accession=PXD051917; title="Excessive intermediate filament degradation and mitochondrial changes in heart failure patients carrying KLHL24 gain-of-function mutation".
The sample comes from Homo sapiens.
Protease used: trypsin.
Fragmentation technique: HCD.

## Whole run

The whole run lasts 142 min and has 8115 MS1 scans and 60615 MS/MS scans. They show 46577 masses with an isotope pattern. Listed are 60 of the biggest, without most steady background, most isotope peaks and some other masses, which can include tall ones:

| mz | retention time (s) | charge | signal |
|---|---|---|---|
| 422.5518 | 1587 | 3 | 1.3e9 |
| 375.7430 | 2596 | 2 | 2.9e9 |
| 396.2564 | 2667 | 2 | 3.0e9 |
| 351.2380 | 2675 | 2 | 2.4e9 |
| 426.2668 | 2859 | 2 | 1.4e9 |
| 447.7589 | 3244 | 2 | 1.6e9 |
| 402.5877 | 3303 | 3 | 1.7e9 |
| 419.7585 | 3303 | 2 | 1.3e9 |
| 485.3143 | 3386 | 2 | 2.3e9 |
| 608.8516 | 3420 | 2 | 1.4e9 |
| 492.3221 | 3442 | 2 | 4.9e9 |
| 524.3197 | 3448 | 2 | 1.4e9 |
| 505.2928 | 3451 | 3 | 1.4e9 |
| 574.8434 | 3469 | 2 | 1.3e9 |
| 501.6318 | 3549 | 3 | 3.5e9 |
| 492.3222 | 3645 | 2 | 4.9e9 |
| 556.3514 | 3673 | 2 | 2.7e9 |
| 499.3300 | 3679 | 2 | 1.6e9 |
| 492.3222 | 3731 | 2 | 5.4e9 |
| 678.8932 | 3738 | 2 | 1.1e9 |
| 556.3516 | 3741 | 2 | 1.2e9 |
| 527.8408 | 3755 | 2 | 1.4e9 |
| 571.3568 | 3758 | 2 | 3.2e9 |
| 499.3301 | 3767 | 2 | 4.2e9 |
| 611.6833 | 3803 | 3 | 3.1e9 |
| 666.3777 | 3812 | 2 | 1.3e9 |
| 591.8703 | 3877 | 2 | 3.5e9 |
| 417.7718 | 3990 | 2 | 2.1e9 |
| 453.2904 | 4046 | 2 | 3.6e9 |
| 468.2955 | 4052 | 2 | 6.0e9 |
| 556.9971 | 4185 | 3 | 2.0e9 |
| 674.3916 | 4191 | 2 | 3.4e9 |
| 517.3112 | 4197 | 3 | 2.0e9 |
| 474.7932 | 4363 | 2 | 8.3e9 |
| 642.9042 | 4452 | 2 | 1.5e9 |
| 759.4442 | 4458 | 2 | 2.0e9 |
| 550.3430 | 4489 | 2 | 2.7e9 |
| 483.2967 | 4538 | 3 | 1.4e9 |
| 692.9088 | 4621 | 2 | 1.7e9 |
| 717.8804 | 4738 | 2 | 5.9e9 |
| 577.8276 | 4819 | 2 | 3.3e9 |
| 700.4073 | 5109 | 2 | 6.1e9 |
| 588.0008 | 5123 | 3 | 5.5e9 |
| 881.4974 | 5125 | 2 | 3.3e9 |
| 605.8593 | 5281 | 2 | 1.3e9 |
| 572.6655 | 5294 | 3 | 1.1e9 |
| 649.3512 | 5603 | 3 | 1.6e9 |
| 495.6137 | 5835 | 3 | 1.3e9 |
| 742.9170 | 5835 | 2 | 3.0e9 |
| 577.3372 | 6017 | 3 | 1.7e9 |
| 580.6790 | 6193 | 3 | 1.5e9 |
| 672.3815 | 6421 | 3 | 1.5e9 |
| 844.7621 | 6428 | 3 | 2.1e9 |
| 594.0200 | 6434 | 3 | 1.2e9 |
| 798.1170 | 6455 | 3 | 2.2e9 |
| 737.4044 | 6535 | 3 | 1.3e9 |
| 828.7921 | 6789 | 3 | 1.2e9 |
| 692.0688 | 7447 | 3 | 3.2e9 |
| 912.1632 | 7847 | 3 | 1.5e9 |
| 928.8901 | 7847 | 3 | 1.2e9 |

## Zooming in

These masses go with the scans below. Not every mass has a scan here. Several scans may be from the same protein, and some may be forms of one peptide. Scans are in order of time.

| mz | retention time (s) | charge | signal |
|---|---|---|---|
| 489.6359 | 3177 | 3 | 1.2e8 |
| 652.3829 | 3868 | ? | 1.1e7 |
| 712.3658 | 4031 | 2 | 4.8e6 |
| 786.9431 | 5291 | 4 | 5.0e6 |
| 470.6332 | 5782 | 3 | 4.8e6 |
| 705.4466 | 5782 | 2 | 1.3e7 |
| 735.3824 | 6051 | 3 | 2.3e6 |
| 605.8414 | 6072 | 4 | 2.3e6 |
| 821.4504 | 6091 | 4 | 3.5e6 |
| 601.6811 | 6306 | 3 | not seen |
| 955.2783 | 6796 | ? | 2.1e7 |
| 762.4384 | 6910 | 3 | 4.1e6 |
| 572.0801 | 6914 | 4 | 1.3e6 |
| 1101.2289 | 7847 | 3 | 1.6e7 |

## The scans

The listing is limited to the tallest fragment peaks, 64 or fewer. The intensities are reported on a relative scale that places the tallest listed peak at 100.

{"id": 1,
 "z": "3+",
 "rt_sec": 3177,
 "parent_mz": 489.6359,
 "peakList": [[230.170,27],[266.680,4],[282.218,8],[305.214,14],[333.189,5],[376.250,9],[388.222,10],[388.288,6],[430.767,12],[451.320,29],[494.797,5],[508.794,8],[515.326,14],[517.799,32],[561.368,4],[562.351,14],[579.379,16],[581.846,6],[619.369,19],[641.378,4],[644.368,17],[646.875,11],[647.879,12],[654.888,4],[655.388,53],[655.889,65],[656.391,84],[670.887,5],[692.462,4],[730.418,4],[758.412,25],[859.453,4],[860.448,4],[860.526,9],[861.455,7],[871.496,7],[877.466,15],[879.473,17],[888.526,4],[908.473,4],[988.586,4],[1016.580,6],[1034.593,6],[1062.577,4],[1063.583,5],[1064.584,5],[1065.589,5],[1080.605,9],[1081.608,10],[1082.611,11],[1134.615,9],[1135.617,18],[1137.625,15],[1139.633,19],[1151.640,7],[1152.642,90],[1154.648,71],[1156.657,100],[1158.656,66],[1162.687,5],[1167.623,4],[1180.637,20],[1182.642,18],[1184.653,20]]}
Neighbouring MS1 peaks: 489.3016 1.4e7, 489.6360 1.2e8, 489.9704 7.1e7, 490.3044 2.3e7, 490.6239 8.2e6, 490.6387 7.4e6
Fragment ions: 451.32 = y1 +K(+304.21), 579.38 = y2 +Q, 692.46 = y3 +I, 376.25 = b1 +(+304.21)-A, 266.68 = b2++ +R, 388.22 = b4++ +EN, 888.53 = b5 +I, 1016.58 = b6 +Q, 508.79 = b6++, 561.37 = y2-H2O, 562.35 = y2-NH3, 515.33 = b2-NH3, 644.37 = b3-NH3, 758.41 = b4-NH3, 871.50 = b5-NH3, 860.53 = a5, 988.59 = a6, 305.21 = whole tag
Peptide call: (+304.21)-ARENIQK(+304.21)
Match confidence: fairly high
Other candidates: none
Source protein: Elongation factor 1-delta (EEF1D, P29692)

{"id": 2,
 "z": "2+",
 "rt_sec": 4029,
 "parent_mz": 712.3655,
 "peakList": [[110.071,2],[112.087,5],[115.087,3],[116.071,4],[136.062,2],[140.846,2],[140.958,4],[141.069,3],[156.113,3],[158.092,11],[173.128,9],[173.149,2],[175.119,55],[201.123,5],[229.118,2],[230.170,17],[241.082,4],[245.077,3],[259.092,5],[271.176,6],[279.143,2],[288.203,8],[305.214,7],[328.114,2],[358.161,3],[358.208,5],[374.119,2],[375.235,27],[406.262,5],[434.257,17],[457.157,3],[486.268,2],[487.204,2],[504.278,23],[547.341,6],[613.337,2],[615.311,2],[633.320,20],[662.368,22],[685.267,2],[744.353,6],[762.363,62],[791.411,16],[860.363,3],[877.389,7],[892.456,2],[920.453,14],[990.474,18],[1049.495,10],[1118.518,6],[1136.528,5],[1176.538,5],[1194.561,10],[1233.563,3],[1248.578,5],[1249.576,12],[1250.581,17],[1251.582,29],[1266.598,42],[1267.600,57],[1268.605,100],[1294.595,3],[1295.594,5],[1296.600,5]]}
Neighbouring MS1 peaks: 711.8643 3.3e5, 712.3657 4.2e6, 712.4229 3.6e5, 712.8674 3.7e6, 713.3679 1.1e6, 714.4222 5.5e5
Fragment ions: 175.12 = y1 +R, 288.20 = y2 +I, 375.24 = y3 +S, 504.28 = y4 +E, 633.32 = y5 +E, 762.36 = y6 +E, 877.39 = y7 +D, 990.47 = y8 +L, 434.26 = b1 +(+304.21)-E, 547.34 = b2 +L, 662.37 = b3 +D, 791.41 = b4 +E, 920.45 = b5 +E, 1049.50 = b6 +E, 1136.53 = b7 +S, 158.09 = y1-NH3, 271.18 = y2-NH3, 358.21 = y3-NH3, 486.27 = y4-H2O, 615.31 = y5-H2O, 744.35 = y6-H2O, 860.36 = y7-NH3, 1118.52 = b7-H2O, 406.26 = a1, 892.46 = a5, 173.13 = internal SI-CO, 201.12 = internal SI, 229.12 = internal LD, 241.08 = internal EE-H2O, 245.08 = internal DE, 259.09 = internal EE, 358.16 = internal LDE, 374.12 = internal DEE, 487.20 = internal LDEE, 112.09 = Imm-R-NH3, 305.21 = whole tag
Peptide call: (+304.21)-ELDEEESIR
Match confidence: high
Other candidates: none
Source protein: KIF-binding protein (KIFBP, Q96EK5)

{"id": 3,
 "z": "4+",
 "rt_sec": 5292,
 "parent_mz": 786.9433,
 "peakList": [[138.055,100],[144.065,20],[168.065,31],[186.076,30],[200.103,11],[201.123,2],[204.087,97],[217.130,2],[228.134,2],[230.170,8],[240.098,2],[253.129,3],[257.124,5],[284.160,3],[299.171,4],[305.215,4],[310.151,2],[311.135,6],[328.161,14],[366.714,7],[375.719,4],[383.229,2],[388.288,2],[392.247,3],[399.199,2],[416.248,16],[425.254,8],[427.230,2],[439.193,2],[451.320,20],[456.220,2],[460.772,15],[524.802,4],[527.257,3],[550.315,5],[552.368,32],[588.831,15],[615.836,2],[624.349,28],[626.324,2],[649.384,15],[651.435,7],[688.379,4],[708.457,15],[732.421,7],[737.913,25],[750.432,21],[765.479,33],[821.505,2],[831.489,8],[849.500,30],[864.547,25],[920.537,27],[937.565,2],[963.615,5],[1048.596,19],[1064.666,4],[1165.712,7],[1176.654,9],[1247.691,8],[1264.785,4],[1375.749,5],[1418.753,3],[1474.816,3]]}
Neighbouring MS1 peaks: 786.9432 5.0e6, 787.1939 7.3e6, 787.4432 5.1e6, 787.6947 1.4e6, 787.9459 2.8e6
Fragment ions: no ion series assigned
Peptide call: not identified

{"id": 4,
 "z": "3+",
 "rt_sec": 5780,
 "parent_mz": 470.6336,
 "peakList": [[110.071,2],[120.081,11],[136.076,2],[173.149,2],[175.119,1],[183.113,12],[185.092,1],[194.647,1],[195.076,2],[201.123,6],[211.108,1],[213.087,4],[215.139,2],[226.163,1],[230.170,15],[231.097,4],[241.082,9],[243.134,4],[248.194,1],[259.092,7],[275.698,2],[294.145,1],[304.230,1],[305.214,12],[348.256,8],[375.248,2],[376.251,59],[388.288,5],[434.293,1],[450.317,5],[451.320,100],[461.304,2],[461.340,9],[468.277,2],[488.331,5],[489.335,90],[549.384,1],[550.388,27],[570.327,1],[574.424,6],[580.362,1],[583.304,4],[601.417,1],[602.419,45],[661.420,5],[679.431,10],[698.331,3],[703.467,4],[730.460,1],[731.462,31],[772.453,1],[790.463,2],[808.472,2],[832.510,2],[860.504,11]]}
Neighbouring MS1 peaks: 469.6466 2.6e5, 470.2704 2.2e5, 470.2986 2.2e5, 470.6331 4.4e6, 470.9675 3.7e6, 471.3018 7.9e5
Fragment ions: 451.32 = y1 +K(+304.21), 226.16 = y1++, 550.39 = y2 +V, 275.70 = y2++, 679.43 = y3 +E, 808.47 = y4 +E, 376.25 = b1 +(+304.21)-A, 489.34 = b2 +L, 602.42 = b3 +L, 731.46 = b4 +E, 860.50 = b5 +E, 434.29 = y1-NH3, 661.42 = y3-H2O, 790.46 = y4-H2O, 348.26 = a1, 461.34 = a2, 574.42 = a3, 703.47 = a4, 832.51 = a5, 215.14 = internal LE-CO, 231.10 = internal EE-CO, 241.08 = internal EE-H2O, 243.13 = internal LE, 259.09 = internal EE, 305.21 = whole tag
Peptide call: (+304.21)-ALLEEVK(+304.21)
Match confidence: high
Other candidates: none
Source protein: KIF-binding protein (KIFBP, Q96EK5)

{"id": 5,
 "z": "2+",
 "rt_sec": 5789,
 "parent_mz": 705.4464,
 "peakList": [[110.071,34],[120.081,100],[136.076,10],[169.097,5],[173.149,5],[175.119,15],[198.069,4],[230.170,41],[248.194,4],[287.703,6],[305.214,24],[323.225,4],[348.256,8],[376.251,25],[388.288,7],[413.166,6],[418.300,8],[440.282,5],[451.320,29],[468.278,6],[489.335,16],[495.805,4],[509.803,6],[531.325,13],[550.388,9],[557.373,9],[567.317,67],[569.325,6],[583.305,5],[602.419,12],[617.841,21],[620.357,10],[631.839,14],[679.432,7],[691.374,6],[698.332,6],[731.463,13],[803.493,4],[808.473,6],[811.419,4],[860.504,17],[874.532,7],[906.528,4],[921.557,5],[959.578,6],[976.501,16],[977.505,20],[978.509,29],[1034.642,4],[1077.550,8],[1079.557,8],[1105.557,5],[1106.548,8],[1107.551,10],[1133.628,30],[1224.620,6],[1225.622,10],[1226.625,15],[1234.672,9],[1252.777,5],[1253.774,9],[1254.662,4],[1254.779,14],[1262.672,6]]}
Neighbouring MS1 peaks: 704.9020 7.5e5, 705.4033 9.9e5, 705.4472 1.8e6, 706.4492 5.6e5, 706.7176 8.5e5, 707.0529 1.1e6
Same neutral mass as scan 4, in a different charge state and at about the same time. Recurring here: that scan's b2, b3, b4, b5, y1, y2, y3 and y4.
Fragment ions: 451.32 = y1 +K(+304.21), 550.39 = y2 +V, 679.43 = y3 +E, 808.47 = y4 +E, 921.56 = y5 +L, 1034.64 = y6 +L, 376.25 = b1 +(+304.21)-A, 489.34 = b2 +L, 602.42 = b3 +L, 731.46 = b4 +E, 860.50 = b5 +E, 959.58 = b6 +V, 348.26 = a1, 305.21 = whole tag
Peptide call: (+304.21)-ALLEEVK(+304.21)
Match confidence: high
Other candidates: none
Source protein: KIF-binding protein (KIFBP, Q96EK5)

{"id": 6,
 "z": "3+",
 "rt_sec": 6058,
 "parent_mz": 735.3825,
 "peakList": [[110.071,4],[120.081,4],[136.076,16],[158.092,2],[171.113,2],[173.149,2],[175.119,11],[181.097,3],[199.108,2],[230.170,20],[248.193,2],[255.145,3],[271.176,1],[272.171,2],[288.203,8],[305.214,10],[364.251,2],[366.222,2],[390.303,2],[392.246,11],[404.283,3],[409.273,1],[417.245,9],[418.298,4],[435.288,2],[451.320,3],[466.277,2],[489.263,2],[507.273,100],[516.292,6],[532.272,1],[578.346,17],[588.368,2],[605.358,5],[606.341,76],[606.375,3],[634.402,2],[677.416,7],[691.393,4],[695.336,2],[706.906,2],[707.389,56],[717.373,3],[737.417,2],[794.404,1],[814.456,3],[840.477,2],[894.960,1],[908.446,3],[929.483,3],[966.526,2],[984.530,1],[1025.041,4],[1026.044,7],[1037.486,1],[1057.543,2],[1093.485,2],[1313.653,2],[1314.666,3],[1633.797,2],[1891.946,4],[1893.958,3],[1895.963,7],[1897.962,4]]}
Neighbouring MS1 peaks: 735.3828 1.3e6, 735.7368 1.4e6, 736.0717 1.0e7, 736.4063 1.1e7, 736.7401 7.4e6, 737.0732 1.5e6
Fragment ions: 175.12 = y1 +R, 272.17 = y2 +P, 516.29 = y4 +PF, 814.46 = y7 +ANI, 929.48 = y8 +D, 1057.54 = y9 +Q, 404.28 = b1 +(+304.21)-V, 606.38 = b3 +TT, 677.42 = b4 +A, 840.48 = b5 +Y, 984.53 = b7 +GS, 158.09 = y1-NH3, 255.15 = y2-NH3, 588.37 = b3-H2O, 966.53 = b7-H2O, 120.08 = Imm-F, 136.08 = Imm-Y, 305.21 = whole tag
Peptide call: (+304.21)-VTTAYGSYQDANIPFPR
Match confidence: fairly high
Other candidates: none
Source protein: GATOR2 complex protein WDR59 (WDR59, Q6PJI9)

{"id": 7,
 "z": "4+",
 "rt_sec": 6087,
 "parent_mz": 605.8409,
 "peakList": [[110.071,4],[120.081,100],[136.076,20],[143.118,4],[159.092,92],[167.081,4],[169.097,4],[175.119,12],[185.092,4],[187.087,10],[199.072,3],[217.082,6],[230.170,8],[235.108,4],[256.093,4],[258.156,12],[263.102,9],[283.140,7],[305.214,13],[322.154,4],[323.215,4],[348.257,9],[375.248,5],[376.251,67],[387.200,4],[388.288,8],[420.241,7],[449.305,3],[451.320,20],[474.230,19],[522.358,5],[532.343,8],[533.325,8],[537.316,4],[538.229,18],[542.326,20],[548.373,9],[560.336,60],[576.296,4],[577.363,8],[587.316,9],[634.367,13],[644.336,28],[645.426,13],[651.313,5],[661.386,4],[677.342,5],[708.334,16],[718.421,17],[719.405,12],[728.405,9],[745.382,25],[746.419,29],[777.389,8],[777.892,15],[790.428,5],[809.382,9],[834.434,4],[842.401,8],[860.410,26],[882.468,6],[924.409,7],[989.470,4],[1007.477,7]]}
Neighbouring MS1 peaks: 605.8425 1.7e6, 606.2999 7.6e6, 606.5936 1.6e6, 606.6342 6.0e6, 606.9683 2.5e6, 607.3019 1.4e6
Fragment ions: 175.12 = y1 +R, 537.32 = y5, 634.37 = y6 +P, 420.24 = b1 +(+304.21)-D, 533.33 = b2 +L, 719.41 = b3 +W, 882.47 = b4 +Y, 136.08 = Imm-Y, 159.09 = Imm-W, 305.21 = whole tag
Peptide call: (+304.21)-DLWYLETEK(+304.21)PPPPAR
Match confidence: high
Other candidates: none
Source protein: Host cell factor 1 (HCFC1, P51610)
Likely also present: (+304.21)-APSWFDTGLSEM(+15.99)R, 3+, precursor 606.30. Ions: 322.15 = y2, 538.23 = y4, 560.34 = b3, 651.31 = y5, 708.33 = y6, 746.42 = b4, 809.38 = y7, 924.41 = y8

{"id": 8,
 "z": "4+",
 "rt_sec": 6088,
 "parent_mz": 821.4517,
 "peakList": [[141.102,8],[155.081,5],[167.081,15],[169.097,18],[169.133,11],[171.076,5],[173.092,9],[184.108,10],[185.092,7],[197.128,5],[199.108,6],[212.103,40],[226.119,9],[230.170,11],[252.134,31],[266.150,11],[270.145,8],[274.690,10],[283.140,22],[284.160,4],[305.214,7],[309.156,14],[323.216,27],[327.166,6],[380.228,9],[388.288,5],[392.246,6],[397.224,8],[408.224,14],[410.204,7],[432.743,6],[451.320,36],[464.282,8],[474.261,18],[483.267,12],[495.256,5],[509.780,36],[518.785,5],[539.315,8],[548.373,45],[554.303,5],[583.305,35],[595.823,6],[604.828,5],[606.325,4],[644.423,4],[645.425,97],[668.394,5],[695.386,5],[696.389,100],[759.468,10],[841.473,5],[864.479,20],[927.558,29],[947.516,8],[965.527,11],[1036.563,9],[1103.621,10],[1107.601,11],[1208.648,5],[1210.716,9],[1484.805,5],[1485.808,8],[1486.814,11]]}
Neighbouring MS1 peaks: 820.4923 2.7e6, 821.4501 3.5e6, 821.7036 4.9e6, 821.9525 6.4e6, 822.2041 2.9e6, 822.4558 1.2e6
Fragment ions: 451.32 = y1 +K(+304.21), 548.37 = y2 +P, 274.69 = y2++, 645.43 = y3 +P, 323.22 = y3++, 759.47 = y4 +N, 927.56 = y6 +PA, 464.28 = y6++, 1210.72 = y9 +PSV, 583.31 = b2 +(+304.21)-YD, 696.39 = b3 +I, 864.48 = b5 +PA, 965.53 = b6 +T, 1036.56 = b7 +A, 1107.60 = b8 +A, 1208.65 = b9 +T, 947.52 = b6-H2O, 668.39 = a3, 141.10 = internal PA-CO, 155.08 = internal AT-H2O, 167.08 = internal SP-H2O, 169.10 = internal PA, 169.13 = internal PV-CO, 173.09 = internal AT, 184.11 = internal PN-CO, 185.09 = internal SP, 197.13 = internal PV, 199.11 = internal PT, 212.10 = internal PN, 252.13 = internal PAT-H2O, 266.15 = internal VPS-H2O, 270.15 = internal PAT, 283.14 = internal PAN, 284.16 = internal VPS, 309.16 = internal PNP, 408.22 = internal PNPV, 410.20 = internal PTPN, 606.33 = internal PTPNPV, 305.21 = whole tag
Peptide call: (+304.21)-YDIPATAATATSPTPNPVPSVPANPPK(+304.21)
Match confidence: high
Other candidates: none
Source protein: Host cell factor 1 (HCFC1, P51610)

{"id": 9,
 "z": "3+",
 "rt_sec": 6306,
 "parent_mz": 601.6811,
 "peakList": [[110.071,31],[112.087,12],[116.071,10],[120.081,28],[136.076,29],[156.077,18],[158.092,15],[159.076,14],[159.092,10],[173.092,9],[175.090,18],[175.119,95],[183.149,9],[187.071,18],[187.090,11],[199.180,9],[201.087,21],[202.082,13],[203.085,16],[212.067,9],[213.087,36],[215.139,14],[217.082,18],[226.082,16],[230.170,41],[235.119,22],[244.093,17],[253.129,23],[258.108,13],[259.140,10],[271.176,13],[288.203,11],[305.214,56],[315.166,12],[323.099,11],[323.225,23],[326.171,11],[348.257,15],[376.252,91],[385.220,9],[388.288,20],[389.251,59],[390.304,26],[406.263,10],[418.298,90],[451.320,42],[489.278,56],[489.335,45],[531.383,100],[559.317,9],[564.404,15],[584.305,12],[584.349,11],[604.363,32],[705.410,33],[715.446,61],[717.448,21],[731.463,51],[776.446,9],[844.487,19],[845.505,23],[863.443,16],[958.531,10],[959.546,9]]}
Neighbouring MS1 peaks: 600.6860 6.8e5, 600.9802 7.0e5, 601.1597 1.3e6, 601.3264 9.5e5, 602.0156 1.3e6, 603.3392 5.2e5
Fragment ions: 175.12 = y1 +R, 288.20 = y2 +I, 489.28 = y4 +SN, 715.45 = y6 +II, 844.49 = y7 +E, 958.53 = y8 +N, 418.30 = b1 +(+304.21)-L, 531.38 = b2 +L, 731.46 = b4 +AE, 845.51 = b5 +N, 959.55 = b6 +N, 158.09 = y1-NH3, 271.18 = y2-NH3, 385.22 = y3-NH3, 584.35 = y5-H2O, 390.30 = a1, 315.17 = internal ISN, 112.09 = Imm-R-NH3, 305.21 = whole tag
Peptide call: (+304.21)-LLAENNEIISNIR
Match confidence: high
Other candidates: none
Source protein: Alpha-mannosidase 2 (MAN2A1, Q16706)

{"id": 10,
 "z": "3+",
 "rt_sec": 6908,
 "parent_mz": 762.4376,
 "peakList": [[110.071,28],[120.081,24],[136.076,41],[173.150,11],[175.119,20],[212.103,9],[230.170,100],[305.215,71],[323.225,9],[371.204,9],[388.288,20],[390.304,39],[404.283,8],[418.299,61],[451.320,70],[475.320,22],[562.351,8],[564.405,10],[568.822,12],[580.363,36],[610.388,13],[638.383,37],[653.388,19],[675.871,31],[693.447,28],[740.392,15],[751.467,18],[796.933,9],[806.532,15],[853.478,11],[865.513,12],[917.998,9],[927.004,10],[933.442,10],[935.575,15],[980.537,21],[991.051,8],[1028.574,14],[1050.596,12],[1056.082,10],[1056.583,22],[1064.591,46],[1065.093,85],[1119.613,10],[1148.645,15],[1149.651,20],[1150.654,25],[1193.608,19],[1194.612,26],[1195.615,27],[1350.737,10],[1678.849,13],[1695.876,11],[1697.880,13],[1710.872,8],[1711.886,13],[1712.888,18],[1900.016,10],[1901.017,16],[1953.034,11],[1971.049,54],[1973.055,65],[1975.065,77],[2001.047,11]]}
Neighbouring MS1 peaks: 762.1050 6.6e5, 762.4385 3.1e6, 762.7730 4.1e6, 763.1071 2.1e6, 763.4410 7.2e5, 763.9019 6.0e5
Fragment ions: 451.32 = y1 +K(+304.21), 580.36 = y2 +E, 693.45 = y3 +L, 806.53 = y4 +L, 935.58 = y5 +E, 1050.60 = y6 +D, 653.39 = y8++ +RV, 418.30 = b1 +(+304.21)-I, 475.32 = b2 +G, 638.38 = b3 +Y, 751.47 = b4 +L, 865.51 = b5 +N, 980.54 = b6 +D, 568.82 = b7++ +R, 1350.74 = b9 +VD, 675.87 = b9++, 740.39 = b10++ +E, 796.93 = b11++ +L, 853.48 = b12++ +L, 918.00 = b13++ +E, 562.35 = y2-H2O, 1119.61 = b7-NH3, 390.30 = a1, 610.39 = a3, 371.20 = internal DRV, 136.08 = Imm-Y, 305.22 = whole tag
Peptide call: (+304.21)-IGYLNDRVDELLEK(+304.21)
Match confidence: high
Other candidates: none
Source protein: Cytosolic 5'-nucleotidase 3A (NT5C3A, Q9H0P0)

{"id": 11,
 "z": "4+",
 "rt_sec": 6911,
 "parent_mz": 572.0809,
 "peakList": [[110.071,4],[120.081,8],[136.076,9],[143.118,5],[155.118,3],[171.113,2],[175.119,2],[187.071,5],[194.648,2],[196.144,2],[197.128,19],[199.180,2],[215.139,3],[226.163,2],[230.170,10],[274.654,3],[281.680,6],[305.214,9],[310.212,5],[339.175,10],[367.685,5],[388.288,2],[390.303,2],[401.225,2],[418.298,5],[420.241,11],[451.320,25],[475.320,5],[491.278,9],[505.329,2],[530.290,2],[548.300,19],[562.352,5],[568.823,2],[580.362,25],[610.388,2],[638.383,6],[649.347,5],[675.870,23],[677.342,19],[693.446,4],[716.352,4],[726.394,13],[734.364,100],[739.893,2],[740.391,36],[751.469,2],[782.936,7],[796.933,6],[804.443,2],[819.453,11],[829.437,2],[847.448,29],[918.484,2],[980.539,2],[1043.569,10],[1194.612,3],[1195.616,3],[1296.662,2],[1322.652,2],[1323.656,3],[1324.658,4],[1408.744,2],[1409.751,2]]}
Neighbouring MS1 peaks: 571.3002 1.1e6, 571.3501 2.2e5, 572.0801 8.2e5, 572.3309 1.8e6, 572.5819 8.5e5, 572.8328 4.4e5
Same neutral mass as scan 10, in a different charge state and at about the same time. The peaks in common include that scan's b6, b7++, b9++, b10++, b11++, y1, y2 and y3.
Fragment ions: 451.32 = y1 +K(+304.21), 226.16 = y1++, 580.36 = y2 +E, 693.45 = y3 +L, 418.30 = b1 +(+304.21)-I, 475.32 = b2 +G, 638.38 = b3 +Y, 751.47 = b4 +L, 980.54 = b6 +ND, 568.82 = b7++ +R, 675.87 = b9++ +VD, 740.39 = b10++ +E, 796.93 = b11++ +L, 562.35 = y2-H2O, 281.68 = y2-H2O++, 390.30 = a1, 610.39 = a3, 136.08 = Imm-Y, 305.21 = whole tag
Peptide call: (+304.21)-IGYLNDRVDELLEK(+304.21)
Match confidence: high
Other candidates: none
Source protein: Cytosolic 5'-nucleotidase 3A (NT5C3A, Q9H0P0)

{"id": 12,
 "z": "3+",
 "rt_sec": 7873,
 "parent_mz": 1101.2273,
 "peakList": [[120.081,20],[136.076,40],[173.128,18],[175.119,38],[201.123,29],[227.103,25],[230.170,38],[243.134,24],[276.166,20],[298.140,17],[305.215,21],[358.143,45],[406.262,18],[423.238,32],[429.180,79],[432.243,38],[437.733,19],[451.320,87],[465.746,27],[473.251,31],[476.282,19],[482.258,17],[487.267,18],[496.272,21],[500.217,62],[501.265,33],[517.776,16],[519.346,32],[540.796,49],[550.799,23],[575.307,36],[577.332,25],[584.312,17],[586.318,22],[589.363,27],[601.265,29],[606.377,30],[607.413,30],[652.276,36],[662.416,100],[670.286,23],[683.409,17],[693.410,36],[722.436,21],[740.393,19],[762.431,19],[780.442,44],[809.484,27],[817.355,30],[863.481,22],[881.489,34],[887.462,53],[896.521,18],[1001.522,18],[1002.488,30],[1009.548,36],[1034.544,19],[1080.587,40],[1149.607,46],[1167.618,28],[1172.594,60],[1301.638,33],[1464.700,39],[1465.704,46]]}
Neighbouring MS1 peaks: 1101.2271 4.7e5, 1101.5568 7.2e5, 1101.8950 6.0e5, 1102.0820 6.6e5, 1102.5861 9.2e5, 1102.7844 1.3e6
Fragment ions: 175.12 = y1 +R, 276.17 = y2 +T, 476.28 = y4 +SI, 577.33 = y5 +T, 740.39 = y6 +Y, 887.46 = y7 +F, 1002.49 = y8 +D, 1172.59 = y10 +GI, 1301.64 = y11 +E, 1464.70 = y12 +Y, 406.26 = b1 +(+304.21)-T, 519.35 = b2 +L, 606.38 = b3 +S, 693.41 = b4 +S, 780.44 = b5 +S, 881.49 = b6 +T, 1009.55 = b7 +Q, 1080.59 = b8 +A, 1167.62 = b9 +S, 762.43 = b5-H2O, 863.48 = b6-H2O, 1149.61 = b9-H2O, 120.08 = Imm-F, 136.08 = Imm-Y, 305.22 = whole tag, 1465.70 = y12 iso1
Peptide call: (+304.21)-TLSSSTQASIEIDSLYEGIDFYTSITR
Match confidence: high
Other candidates: none
Source protein: Heat shock cognate 71 kDa protein (HSPA8, P11142)

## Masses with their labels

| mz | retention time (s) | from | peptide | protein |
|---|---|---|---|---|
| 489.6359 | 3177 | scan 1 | (+304.21)-ARENIQK(+304.21) | EEF1D |
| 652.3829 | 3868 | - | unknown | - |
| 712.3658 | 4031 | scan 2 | (+304.21)-ELDEEESIR | KIFBP |
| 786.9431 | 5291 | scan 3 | unknown | - |
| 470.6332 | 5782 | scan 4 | (+304.21)-ALLEEVK(+304.21) | KIFBP |
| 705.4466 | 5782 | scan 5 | (+304.21)-ALLEEVK(+304.21) | KIFBP |
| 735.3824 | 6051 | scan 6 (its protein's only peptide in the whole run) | (+304.21)-VTTAYGSYQDANIPFPR | WDR59 (rests on one peptide) |
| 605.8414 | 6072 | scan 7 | (+304.21)-DLWYLETEK(+304.21)PPPPAR | HCFC1 |
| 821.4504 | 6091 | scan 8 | (+304.21)-YDIPATAATATSPTPNPVPSVPANPPK(+304.21) | HCFC1 |
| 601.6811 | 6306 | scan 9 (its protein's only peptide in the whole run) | (+304.21)-LLAENNEIISNIR | MAN2A1 (rests on one peptide) |
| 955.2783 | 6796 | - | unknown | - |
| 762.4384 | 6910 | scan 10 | (+304.21)-IGYLNDRVDELLEK(+304.21) | NT5C3A |
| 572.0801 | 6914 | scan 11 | (+304.21)-IGYLNDRVDELLEK(+304.21) | NT5C3A |
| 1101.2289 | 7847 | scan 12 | (+304.21)-TLSSSTQASIEIDSLYEGIDFYTSITR | HSPA8 |

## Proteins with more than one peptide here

- Scans 2, 4 and 5: 2 peptides of KIF-binding protein (KIFBP, Q96EK5). These scans cover residues 41-47 and 351-359 of its 621 residues.
- Scans 7 and 8: 2 peptides of Host cell factor 1 (HCFC1, P51610). These scans cover residues 355-369 and 400-426 of its 2035 residues.